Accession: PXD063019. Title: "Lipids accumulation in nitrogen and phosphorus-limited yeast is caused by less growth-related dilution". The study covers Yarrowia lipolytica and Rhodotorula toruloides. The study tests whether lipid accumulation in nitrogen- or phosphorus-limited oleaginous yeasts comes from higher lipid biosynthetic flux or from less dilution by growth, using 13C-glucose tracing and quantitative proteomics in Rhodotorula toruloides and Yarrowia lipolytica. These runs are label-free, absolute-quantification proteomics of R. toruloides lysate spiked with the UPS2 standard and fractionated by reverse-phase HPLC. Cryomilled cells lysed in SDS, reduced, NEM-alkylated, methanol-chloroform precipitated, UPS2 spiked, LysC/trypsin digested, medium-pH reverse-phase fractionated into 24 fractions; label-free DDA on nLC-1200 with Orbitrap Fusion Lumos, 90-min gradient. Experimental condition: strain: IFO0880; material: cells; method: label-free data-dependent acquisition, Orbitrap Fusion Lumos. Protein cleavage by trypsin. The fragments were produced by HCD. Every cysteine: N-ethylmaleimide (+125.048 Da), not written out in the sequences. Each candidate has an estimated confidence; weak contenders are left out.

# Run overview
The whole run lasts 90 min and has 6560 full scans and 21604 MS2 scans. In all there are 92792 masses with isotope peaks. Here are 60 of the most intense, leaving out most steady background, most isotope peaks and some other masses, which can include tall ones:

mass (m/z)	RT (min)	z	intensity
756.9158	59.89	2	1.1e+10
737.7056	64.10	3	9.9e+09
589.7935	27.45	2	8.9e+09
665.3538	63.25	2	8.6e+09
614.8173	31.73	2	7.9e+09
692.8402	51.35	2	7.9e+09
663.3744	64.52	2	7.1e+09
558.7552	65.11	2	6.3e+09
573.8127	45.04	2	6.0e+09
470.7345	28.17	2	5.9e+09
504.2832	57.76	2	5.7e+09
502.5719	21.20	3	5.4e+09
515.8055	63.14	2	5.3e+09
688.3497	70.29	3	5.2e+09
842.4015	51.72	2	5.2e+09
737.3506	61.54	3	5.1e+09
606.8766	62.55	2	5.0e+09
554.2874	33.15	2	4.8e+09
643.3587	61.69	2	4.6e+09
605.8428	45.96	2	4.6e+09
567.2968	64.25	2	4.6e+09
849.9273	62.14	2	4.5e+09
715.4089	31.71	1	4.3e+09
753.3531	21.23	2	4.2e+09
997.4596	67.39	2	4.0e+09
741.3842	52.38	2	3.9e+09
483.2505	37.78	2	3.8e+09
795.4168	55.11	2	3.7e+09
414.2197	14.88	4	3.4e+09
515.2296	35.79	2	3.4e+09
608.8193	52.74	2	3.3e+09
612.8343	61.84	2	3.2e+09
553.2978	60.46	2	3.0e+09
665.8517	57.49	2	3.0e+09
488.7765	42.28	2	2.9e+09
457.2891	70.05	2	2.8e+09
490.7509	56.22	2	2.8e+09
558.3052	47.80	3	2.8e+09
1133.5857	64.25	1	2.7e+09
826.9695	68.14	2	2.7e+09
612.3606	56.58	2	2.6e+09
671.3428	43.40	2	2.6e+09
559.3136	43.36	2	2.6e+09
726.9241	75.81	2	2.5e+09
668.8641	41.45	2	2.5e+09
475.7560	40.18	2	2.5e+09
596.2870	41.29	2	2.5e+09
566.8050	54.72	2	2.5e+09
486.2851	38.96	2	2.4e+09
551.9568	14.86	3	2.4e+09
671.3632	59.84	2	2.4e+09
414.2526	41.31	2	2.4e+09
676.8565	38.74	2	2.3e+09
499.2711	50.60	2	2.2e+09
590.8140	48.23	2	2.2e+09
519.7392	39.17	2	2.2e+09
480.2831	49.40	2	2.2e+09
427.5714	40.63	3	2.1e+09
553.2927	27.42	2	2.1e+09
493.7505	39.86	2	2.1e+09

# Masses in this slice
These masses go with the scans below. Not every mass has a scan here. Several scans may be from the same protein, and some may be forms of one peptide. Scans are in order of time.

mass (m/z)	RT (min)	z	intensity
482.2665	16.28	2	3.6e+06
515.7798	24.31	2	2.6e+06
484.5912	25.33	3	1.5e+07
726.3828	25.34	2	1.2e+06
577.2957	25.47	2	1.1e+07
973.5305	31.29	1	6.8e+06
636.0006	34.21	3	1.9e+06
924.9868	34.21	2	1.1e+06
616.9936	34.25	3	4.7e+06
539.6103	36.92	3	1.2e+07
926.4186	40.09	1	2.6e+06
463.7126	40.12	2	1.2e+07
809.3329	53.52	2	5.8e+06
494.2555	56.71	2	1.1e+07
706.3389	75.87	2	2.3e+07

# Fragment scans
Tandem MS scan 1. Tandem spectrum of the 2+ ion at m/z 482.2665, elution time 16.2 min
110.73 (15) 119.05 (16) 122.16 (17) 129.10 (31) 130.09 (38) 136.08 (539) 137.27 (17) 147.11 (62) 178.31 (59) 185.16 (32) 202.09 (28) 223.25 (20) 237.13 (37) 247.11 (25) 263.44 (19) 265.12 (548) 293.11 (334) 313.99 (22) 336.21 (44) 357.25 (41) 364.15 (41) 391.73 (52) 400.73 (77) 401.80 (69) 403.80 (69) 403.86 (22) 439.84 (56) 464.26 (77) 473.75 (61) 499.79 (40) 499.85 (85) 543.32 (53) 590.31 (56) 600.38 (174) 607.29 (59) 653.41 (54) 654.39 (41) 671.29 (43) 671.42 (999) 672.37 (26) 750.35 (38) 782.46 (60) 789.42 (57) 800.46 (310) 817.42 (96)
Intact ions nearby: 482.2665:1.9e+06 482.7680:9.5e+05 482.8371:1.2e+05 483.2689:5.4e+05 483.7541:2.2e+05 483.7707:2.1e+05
Candidate: YEASRPLK
Confidence: secure, 99%
Runners-up: none in contention
Source protein: Nucleolar complex-associated protein 3 (FGENESH: predicted gene_1.709, A0A0K3C7P2)
Assigned peaks:
- 147.11: y_1 +K
- 357.25: y_3 +PL
- 600.38: y_5 +SR
- 671.42: y_6 +A
- 336.21: y_6^2
- 800.46: y_7 +E
- 400.73: y_7^2
- 293.11: b_2 +YE
- 364.15: b_3 +A
- 607.29: b_5 +SR
- 817.42: b_7 +PL
- 129.10: y_1-H2O
- 130.09: y_1-NH3
- 653.41: y_6-H2O
- 654.39: y_6-NH3
- 782.46: y_7-H2O
- 391.73: y_7-H2O^2
- 265.12: a_2
- 789.42: a_7
- 473.75: prec-NH3^2
- 136.08: immonium Y

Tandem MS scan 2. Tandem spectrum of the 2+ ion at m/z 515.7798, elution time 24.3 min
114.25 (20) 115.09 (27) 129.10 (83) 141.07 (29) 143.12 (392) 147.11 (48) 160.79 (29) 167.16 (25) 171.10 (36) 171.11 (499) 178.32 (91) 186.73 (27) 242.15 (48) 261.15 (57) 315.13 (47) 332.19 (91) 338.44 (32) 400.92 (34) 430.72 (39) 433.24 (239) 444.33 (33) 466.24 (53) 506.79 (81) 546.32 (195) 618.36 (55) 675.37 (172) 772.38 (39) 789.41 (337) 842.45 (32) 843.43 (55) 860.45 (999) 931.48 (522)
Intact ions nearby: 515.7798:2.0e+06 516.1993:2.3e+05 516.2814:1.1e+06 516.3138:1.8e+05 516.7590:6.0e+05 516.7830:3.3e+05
Candidate: VAANELTANK
Confidence: secure, 99%
Runners-up: none in contention
Source protein: Transcription factor BYE1 (AAT19DRAFT_10298, A0A2T0A0A4)
Assigned peaks:
- 147.11: y_1 +K
- 261.15: y_2 +N
- 332.19: y_3 +A
- 433.24: y_4 +T
- 546.32: y_5 +L
- 675.37: y_6 +E
- 789.41: y_7 +N
- 860.45: y_8 +A
- 430.72: y_8^2
- 931.48: y_9 +A
- 466.24: y_9^2
- 171.11: b_2 +VA
- 242.15: b_3 +A
- 129.10: y_1-H2O
- 772.38: y_7-NH3
- 842.45: y_8-H2O
- 843.43: y_8-NH3
- 143.12: a_2
- 315.13: internal ANE

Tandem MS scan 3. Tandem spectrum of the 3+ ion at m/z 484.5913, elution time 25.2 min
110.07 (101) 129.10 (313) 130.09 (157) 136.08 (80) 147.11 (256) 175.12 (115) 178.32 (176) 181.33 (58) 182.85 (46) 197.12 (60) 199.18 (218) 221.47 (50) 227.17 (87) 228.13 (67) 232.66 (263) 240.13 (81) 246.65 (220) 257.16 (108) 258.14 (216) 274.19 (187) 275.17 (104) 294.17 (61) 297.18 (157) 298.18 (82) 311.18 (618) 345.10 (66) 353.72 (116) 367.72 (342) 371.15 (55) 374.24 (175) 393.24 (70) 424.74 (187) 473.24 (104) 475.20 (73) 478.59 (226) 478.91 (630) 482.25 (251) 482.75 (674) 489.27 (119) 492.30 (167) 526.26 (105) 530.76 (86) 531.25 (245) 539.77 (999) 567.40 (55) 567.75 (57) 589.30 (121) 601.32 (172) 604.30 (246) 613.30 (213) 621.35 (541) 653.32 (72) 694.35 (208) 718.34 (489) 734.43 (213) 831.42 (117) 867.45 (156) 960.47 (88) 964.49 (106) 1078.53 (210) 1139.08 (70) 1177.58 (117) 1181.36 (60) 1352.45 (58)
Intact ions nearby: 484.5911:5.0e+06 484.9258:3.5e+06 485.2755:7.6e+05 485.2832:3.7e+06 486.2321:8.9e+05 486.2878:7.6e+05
Candidate: HRVVELNDDVQK
Confidence: secure, 99%
Runners-up: none in contention
Source protein: Exocyst complex component SEC15 (RHTO0S_14e02080g, A0A061BJX5)
Assigned peaks:
- 147.11: y_1 +K
- 275.17: y_2 +Q
- 374.24: y_3 +V
- 489.27: y_4 +D
- 604.30: y_5 +D
- 718.34: y_6 +N
- 831.42: y_7 +L
- 960.47: y_8 +E
- 294.17: b_2 +HR
- 393.24: b_3 +V
- 197.12: b_3^2
- 492.30: b_4 +V
- 246.65: b_4^2
- 621.35: b_5 +E
- 311.18: b_5^2
- 734.43: b_6 +L
- 367.72: b_6^2
- 424.74: b_7^2 +N
- 482.25: b_8^2 +D
- 1078.53: b_9 +D
- 539.77: b_9^2
- 1177.58: b_10 +V
- 589.30: b_10^2
- 653.32: b_11^2 +Q
- 129.10: y_1-H2O
- 130.09: y_1-NH3
- 257.16: y_2-H2O
- 258.14: y_2-NH3
- 530.76: b_9-H2O^2
- 531.25: b_9-NH3^2
- 478.59: prec-H2O^3
- 478.91: prec-NH3^3
- 228.13: internal LN
- 345.10: internal NDD
- 110.07: immonium H

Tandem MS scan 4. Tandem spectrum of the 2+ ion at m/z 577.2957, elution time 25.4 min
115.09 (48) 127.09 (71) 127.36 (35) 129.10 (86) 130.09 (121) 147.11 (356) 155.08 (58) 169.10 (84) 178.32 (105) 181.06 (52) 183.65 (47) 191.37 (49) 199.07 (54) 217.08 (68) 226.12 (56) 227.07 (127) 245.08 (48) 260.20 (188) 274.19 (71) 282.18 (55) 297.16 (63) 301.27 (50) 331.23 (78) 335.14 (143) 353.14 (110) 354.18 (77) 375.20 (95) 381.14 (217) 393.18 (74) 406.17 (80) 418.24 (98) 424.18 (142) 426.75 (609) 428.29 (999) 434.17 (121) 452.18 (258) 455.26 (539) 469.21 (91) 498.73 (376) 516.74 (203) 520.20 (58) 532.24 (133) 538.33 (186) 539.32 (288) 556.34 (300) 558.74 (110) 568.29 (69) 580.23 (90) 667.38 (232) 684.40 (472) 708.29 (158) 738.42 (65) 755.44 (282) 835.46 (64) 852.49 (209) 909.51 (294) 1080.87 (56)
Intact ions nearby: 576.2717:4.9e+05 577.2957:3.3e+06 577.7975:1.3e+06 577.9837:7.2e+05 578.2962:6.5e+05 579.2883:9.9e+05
Candidate: EDGPAQQPALK
Confidence: secure, 99%
Runners-up: none in contention
Source protein: BY PROTMAP: gi|647399992|emb|CDR45043.1| RHTO0S10e04456g1_1 [Rhodosporidium toruloides] (FGENESH: predicted gene_6.222, A0A0K3CCG6)
Assigned peaks:
- 147.11: y_1 +K
- 260.20: y_2 +L
- 331.23: y_3 +A
- 428.29: y_4 +P
- 556.34: y_5 +Q
- 684.40: y_6 +Q
- 755.44: y_7 +A
- 852.49: y_8 +P
- 426.75: y_8^2
- 909.51: y_9 +G
- 455.26: y_9^2
- 245.08: b_2 +ED
- 129.10: y_1-H2O
- 130.09: y_1-NH3
- 539.32: y_5-NH3
- 667.38: y_6-NH3
- 738.42: y_7-NH3
- 835.46: y_8-NH3
- 418.24: y_8-NH3^2
- 227.07: b_2-H2O
- 381.14: b_4-H2O
- 452.18: b_5-H2O
- 580.23: b_6-H2O
- 708.29: b_7-H2O
- 217.08: a_2
- 568.29: prec-H2O^2
- 127.09: internal GP-CO
- 155.08: internal GP
- 169.10: internal PA
- 226.12: internal QP
- 282.18: internal PAL
- 297.16: internal PAQ
- 354.18: internal QQP

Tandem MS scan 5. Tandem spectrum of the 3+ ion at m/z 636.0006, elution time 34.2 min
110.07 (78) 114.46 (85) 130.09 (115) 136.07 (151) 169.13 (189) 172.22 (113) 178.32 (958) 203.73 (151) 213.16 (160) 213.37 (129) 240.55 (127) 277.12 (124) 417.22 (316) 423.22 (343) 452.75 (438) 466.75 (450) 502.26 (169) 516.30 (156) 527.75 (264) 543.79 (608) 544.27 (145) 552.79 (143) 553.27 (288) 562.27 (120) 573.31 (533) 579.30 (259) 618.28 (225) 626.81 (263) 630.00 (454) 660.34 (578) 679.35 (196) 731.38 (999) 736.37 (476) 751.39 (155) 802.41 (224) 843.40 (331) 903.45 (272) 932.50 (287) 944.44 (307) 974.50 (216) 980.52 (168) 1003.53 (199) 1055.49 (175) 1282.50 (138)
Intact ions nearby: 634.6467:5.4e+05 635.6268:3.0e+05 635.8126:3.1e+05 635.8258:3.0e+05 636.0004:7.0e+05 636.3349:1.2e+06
Candidate: HLQTQAGPVATAASGGVGARG
Confidence: secure, 99%
Runners-up: none in contention
Source protein: Proteasome subunit beta (AAT19DRAFT_9115, A0A2T0AJ44)
Assigned peaks:
- 516.30: y_6
- 573.31: y_7 +G
- 660.34: y_8 +S
- 731.38: y_9 +A
- 802.41: y_10 +A
- 974.50: y_12 +AT
- 679.35: b_6
- 736.37: b_7 +G
- 417.22: b_8^2 +P
- 932.50: b_9 +V
- 466.75: b_9^2
- 1003.53: b_10 +A
- 502.26: b_10^2
- 552.79: b_11^2 +T
- 543.79: b_11-H2O^2
- 579.30: b_12-H2O^2
- 630.00: prec-H2O^3
- 110.07: immonium H

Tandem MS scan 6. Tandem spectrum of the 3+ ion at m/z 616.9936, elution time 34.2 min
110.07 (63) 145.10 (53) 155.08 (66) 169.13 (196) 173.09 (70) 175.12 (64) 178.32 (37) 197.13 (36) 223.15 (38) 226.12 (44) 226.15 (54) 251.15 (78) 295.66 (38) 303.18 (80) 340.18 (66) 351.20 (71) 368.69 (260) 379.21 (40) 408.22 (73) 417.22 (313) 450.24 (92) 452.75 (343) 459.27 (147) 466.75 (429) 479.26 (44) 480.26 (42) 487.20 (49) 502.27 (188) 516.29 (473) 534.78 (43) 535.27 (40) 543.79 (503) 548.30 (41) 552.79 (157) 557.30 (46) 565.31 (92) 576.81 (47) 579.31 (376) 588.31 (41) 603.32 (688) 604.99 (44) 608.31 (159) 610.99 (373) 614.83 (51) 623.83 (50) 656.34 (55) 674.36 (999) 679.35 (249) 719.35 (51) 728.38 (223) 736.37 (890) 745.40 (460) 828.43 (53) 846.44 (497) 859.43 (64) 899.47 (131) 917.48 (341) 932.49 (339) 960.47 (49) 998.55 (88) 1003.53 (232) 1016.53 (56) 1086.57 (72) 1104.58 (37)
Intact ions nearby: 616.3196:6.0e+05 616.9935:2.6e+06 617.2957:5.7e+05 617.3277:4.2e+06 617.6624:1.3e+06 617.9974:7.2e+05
Compared with scan 5, the neutral mass is about 57.02 Da lighter. Shared peaks include that scan's b_6, b_7, b_8^2, b_9, b_9^2, b_10, b_10^2 and b_11^2. Shifted by that mass: that scan's y_6 to 459.27 (y_5 here), y_7 to 516.29 (y_6 here), y_8 to 603.32 (y_7 here), y_9 to 674.36 (y_8 here), y_10 to 745.40 (y_9 here).
Candidate: HLQTQAGPVATAASGGVGAR
Confidence: secure, 99%
Runners-up: none in contention
Source protein: Proteasome subunit beta (AAT19DRAFT_9115, A0A2T0AJ44)
Assigned peaks:
- 175.12: y_1 +R
- 303.18: y_3 +GA
- 459.27: y_5 +GV
- 516.29: y_6 +G
- 603.32: y_7 +S
- 674.36: y_8 +A
- 745.40: y_9 +A
- 846.44: y_10 +T
- 917.48: y_11 +A
- 557.30: y_13^2 +PV
- 251.15: b_2 +HL
- 379.21: b_3 +Q
- 480.26: b_4 +T
- 608.31: b_5 +Q
- 679.35: b_6 +A
- 340.18: b_6^2
- 736.37: b_7 +G
- 368.69: b_7^2
- 417.22: b_8^2 +P
- 932.49: b_9 +V
- 466.75: b_9^2
- 1003.53: b_10 +A
- 502.27: b_10^2
- 1104.58: b_11 +T
- 552.79: b_11^2
- 588.31: b_12^2 +A
- 623.83: b_13^2 +A
- 656.34: y_8-H2O
- 828.43: y_10-H2O
- 899.47: y_11-H2O
- 450.24: y_11-H2O^2
- 548.30: y_13-H2O^2
- 576.81: y_14-H2O^2
- 295.66: b_5-H2O^2
- 719.35: b_7-NH3
- 1086.57: b_11-H2O
- 543.79: b_11-H2O^2
- 579.31: b_12-H2O^2
- 614.83: b_13-H2O^2
- 223.15: a_2
- 610.99: prec-H2O^3
- 145.10: internal AT-CO
- 155.08: internal GP
- 169.13: internal PV-CO
- 173.09: internal AT
- 197.13: internal PV
- 226.12: internal AGP
- 110.07: immonium H

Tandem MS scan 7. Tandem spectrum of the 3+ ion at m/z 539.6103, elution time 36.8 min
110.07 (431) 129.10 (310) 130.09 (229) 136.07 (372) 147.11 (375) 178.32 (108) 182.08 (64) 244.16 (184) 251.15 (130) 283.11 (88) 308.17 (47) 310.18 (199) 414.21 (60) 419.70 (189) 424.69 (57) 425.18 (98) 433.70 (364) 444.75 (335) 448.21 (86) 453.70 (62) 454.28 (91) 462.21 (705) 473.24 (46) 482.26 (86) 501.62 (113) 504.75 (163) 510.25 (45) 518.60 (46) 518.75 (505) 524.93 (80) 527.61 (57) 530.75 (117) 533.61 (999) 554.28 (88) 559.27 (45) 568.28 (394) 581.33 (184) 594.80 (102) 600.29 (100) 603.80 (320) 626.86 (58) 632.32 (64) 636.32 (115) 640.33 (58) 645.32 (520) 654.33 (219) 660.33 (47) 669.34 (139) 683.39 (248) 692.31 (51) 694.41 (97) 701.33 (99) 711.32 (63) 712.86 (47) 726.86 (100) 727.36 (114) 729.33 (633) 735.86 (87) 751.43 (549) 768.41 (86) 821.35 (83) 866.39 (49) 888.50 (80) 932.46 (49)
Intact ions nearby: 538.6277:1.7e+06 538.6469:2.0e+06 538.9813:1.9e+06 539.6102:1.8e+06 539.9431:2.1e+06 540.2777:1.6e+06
Candidate: QREWEHGLVATYK
Confidence: secure, 99%
Runners-up: none in contention
Source protein: Nucleolar complex-associated protein 3 (FGENESH: predicted gene_1.709, A0A0K3C7P2)
Assigned peaks:
- 147.11: y_1 +K
- 310.18: y_2 +Y
- 482.26: y_4 +AT
- 581.33: y_5 +V
- 694.41: y_6 +L
- 751.43: y_7 +G
- 444.75: y_8^2 +H
- 414.21: b_3 +QRE
- 600.29: b_4 +W
- 729.33: b_5 +E
- 866.39: b_6 +H
- 433.70: b_6^2
- 462.21: b_7^2 +G
- 518.75: b_8^2 +L
- 568.28: b_9^2 +V
- 603.80: b_10^2 +A
- 654.33: b_11^2 +T
- 735.86: b_12^2 +Y
- 129.10: y_1-H2O
- 130.09: y_1-NH3
- 711.32: b_5-H2O
- 424.69: b_6-H2O^2
- 425.18: b_6-NH3^2
- 453.70: b_7-NH3^2
- 594.80: b_10-H2O^2
- 645.32: b_11-H2O^2
- 726.86: b_12-H2O^2
- 701.33: a_5
- 533.61: prec-H2O^3
- 308.17: internal HGL
- 110.07: immonium H
- 136.07: immonium Y
- 727.36: b_12-H2O^2 13C

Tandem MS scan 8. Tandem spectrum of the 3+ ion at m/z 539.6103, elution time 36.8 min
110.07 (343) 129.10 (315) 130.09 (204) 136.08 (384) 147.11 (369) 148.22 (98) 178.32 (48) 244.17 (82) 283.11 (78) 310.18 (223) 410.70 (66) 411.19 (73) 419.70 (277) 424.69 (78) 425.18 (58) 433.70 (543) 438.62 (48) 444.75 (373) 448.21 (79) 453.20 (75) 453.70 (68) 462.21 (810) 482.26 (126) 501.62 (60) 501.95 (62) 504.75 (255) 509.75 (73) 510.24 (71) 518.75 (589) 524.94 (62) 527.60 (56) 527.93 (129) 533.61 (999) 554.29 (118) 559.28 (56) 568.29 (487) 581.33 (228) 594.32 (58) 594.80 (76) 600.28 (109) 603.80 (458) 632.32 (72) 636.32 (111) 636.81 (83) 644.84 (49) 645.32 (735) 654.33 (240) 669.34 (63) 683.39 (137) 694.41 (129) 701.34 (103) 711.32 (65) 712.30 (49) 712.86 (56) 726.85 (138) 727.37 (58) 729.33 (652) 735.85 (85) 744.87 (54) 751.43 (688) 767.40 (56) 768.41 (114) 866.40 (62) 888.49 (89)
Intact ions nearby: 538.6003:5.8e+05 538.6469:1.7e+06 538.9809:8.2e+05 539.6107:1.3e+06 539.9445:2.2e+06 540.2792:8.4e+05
The same precursor as scan 7 and at about the same time. Shared peaks include that scan's b_12^2, y_1, y_2, y_4, y_5, y_6, y_7 and y_8^2.
Candidate: QREWEHGLVATYK
Confidence: secure, 99%
Runners-up: none in contention
Source protein: Nucleolar complex-associated protein 3 (FGENESH: predicted gene_1.709, A0A0K3C7P2)
Assigned peaks:
- 147.11: y_1 +K
- 310.18: y_2 +Y
- 482.26: y_4 +AT
- 581.33: y_5 +V
- 694.41: y_6 +L
- 751.43: y_7 +G
- 888.49: y_8 +H
- 444.75: y_8^2
- 600.28: b_4
- 729.33: b_5 +E
- 866.40: b_6 +H
- 433.70: b_6^2
- 462.21: b_7^2 +G
- 518.75: b_8^2 +L
- 568.29: b_9^2 +V
- 603.80: b_10^2 +A
- 654.33: b_11^2 +T
- 735.85: b_12^2 +Y
- 129.10: y_1-H2O
- 130.09: y_1-NH3
- 711.32: b_5-H2O
- 712.30: b_5-NH3
- 424.69: b_6-H2O^2
- 425.18: b_6-NH3^2
- 453.20: b_7-H2O^2
- 453.70: b_7-NH3^2
- 509.75: b_8-H2O^2
- 510.24: b_8-NH3^2
- 559.28: b_9-H2O^2
- 594.80: b_10-H2O^2
- 645.32: b_11-H2O^2
- 726.85: b_12-H2O^2
- 701.34: a_5
- 533.61: prec-H2O^3
- 110.07: immonium H
- 136.08: immonium Y

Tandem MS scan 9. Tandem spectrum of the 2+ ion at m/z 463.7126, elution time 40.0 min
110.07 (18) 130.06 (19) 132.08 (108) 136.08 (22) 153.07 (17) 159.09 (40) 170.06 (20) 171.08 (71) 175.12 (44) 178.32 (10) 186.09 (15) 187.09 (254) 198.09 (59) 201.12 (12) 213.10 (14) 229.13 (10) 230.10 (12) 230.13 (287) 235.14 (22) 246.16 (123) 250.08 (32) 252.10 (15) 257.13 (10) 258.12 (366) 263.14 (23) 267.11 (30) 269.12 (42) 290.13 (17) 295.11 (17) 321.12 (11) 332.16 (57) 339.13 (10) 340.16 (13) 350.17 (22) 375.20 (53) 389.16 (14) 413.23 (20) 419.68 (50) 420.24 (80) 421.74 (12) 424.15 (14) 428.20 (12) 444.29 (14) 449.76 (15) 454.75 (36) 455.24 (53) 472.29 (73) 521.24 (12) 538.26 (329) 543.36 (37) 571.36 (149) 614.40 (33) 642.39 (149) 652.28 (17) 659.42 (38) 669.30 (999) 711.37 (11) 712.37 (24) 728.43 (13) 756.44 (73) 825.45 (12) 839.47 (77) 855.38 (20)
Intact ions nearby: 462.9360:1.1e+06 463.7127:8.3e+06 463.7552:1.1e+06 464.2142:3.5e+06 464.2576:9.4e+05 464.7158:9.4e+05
Candidate: AWMYEAR
Confidence: secure, 99%
Runners-up: none in contention
Source protein: Exocyst complex component SEC15 (RHTO0S_14e02080g, A0A061BJX5)
Assigned peaks:
- 175.12: y_1 +R
- 246.16: y_2 +A
- 375.20: y_3 +E
- 538.26: y_4 +Y
- 669.30: y_5 +M
- 855.38: y_6 +W
- 428.20: y_6^2
- 258.12: b_2 +AW
- 389.16: b_3 +M
- 229.13: y_2-NH3
- 521.24: y_4-NH3
- 652.28: y_5-NH3
- 419.68: y_6-NH3^2
- 230.13: a_2
- 267.11: internal MY-CO
- 295.11: internal MY
- 424.15: internal MYE
- 136.08: immonium Y
- 159.09: immonium W

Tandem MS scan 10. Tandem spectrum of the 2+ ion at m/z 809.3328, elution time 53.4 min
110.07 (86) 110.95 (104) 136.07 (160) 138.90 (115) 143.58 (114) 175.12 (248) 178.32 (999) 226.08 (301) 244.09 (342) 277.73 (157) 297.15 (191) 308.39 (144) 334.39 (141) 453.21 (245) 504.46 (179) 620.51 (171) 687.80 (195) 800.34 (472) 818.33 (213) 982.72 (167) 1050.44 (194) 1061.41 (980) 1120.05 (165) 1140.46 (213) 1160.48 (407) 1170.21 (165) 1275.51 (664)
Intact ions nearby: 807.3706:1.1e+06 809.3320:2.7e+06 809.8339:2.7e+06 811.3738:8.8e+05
Candidate: ENVDVNECHYDR
Confidence: secure, 99%
Runners-up: none in contention
Source protein: Proteasome subunit beta (AAT19DRAFT_9115, A0A2T0AJ44)
Assigned peaks:
- 175.12: y_1 +R
- 453.21: y_3 +YD
- 818.33: y_5 +CH
- 1061.41: y_7 +NE
- 1160.48: y_8 +V
- 1275.51: y_9 +D
- 687.80: y_10^2 +V
- 244.09: b_2 +EN
- 800.34: b_7
- 226.08: b_2-H2O
- 110.07: immonium H
- 136.07: immonium Y

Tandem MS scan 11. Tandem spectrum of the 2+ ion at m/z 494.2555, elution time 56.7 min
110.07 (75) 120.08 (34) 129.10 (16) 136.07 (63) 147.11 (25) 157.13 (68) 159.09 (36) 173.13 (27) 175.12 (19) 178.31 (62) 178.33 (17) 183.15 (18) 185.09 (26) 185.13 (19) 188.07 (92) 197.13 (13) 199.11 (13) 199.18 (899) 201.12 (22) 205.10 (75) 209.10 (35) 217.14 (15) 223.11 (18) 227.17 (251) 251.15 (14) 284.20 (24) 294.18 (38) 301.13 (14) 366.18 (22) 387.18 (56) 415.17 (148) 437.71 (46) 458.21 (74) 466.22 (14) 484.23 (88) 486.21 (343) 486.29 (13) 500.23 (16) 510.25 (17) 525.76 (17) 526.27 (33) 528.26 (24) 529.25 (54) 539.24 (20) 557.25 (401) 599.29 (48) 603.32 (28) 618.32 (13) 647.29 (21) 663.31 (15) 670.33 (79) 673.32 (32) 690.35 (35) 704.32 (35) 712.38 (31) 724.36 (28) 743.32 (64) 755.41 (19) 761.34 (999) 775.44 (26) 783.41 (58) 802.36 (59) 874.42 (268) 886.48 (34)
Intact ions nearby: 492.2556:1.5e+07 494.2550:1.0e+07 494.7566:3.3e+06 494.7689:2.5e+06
Candidate: LLGGYHAAW
Confidence: secure, 99%
Runners-up: none in contention
Source protein: Uncharacterized protein (FGENESH: predicted gene_2.429, A0A0K3C6U8)
Assigned peaks:
- 205.10: y_1 +W
- 484.23: y_4 +HAA
- 647.29: y_5 +Y
- 761.34: y_7 +GG
- 874.42: y_8 +L
- 437.71: y_8^2
- 227.17: b_2 +LL
- 284.20: b_3 +G
- 712.38: b_7
- 783.41: b_8 +A
- 199.18: a_2
- 209.10: internal HA
- 301.13: internal YH
- 415.17: internal GGYH
- 110.07: immonium H
- 136.07: immonium Y
- 159.09: immonium W

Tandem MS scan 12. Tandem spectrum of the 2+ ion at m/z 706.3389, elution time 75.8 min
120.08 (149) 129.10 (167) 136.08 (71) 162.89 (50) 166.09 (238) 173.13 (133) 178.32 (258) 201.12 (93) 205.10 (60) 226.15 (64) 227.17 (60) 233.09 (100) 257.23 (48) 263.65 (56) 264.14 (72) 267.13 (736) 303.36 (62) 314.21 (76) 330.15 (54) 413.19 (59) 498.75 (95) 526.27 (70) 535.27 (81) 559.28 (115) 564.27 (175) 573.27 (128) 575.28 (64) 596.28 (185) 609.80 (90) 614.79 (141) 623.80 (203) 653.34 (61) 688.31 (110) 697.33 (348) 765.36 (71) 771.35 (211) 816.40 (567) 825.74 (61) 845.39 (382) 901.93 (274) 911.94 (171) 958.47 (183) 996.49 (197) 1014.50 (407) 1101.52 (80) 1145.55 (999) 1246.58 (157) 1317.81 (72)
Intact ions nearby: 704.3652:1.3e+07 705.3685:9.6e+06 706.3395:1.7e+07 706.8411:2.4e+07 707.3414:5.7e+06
Candidate: KPGPSWYPTMTF
Confidence: secure, 99%
Runners-up: none in contention
Source protein: Thioesterase family protein (AAT19DRAFT_15051, A0A2T0A9K4)
Assigned peaks:
- 166.09: y_1 +F
- 267.13: y_2 +T
- 596.28: y_5 +PTM
- 226.15: b_2 +KP
- 653.34: b_6
- 816.40: b_7 +Y
- 1014.50: b_9 +PT
- 1145.55: b_10 +M
- 573.27: b_10^2
- 1246.58: b_11 +T
- 623.80: b_11^2
- 996.49: b_9-H2O
- 498.75: b_9-H2O^2
- 564.27: b_10-H2O^2
- 614.79: b_11-H2O^2
- 697.33: prec-H2O^2
- 205.10: internal TM-CO
- 233.09: internal TM
- 330.15: internal PTM
- 688.31: internal PGPSWY
- 120.08: immonium F
- 136.08: immonium Y

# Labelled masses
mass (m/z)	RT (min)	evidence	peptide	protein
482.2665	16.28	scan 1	YEASRPLK	Nucleolar complex-associated protein 3 (A0A0K3C7P2)
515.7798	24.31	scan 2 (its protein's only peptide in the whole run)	VAANELTANK	Transcription factor BYE1 (A0A2T0A0A4) (rests on one peptide)
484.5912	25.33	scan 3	HRVVELNDDVQK	Exocyst complex component SEC15 (A0A061BJX5)
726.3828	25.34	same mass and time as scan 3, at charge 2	HRVVELNDDVQK	Exocyst complex component SEC15 (A0A061BJX5)
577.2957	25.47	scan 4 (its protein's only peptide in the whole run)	EDGPAQQPALK	BY PROTMAP: gi|647399992|emb|CDR45043.1| RHTO0S10e04456g1_1 [Rhodosporidium toruloides] (A0A0K3CCG6) (rests on one peptide)
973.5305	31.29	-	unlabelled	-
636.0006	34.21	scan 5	HLQTQAGPVATAASGGVGARG	Proteasome subunit beta (A0A2T0AJ44)
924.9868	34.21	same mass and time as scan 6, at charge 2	HLQTQAGPVATAASGGVGAR	Proteasome subunit beta (A0A2T0AJ44)
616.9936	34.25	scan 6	HLQTQAGPVATAASGGVGAR	Proteasome subunit beta (A0A2T0AJ44)
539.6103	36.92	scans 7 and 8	QREWEHGLVATYK	Nucleolar complex-associated protein 3 (A0A0K3C7P2)
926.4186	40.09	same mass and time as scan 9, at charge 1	AWMYEAR	Exocyst complex component SEC15 (A0A061BJX5)
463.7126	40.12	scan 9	AWMYEAR	Exocyst complex component SEC15 (A0A061BJX5)
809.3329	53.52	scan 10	ENVDVNECHYDR	Proteasome subunit beta (A0A2T0AJ44)
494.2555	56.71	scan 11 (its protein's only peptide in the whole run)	LLGGYHAAW	Uncharacterized protein (A0A0K3C6U8) (rests on one peptide)
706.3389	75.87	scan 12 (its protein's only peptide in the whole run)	KPGPSWYPTMTF	Thioesterase family protein (A0A2T0A9K4) (rests on one peptide)

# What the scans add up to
- Scans 1, 7 and 8: 2 peptides of Nucleolar complex-associated protein 3 (FGENESH: predicted gene_1.709, A0A0K3C7P2). These scans cover residues 349-356 and 533-545 of its 1012 residues.
- Scans 3 and 9: 2 peptides of Exocyst complex component SEC15 (RHTO0S_14e02080g, A0A061BJX5). These scans cover residues 101-112 and 211-217 of its 792 residues.
- Scans 5, 6 and 10: 3 peptides of Proteasome subunit beta (AAT19DRAFT_9115, A0A2T0AJ44). These scans cover residues 269-280 and 286-306 of its 306 residues.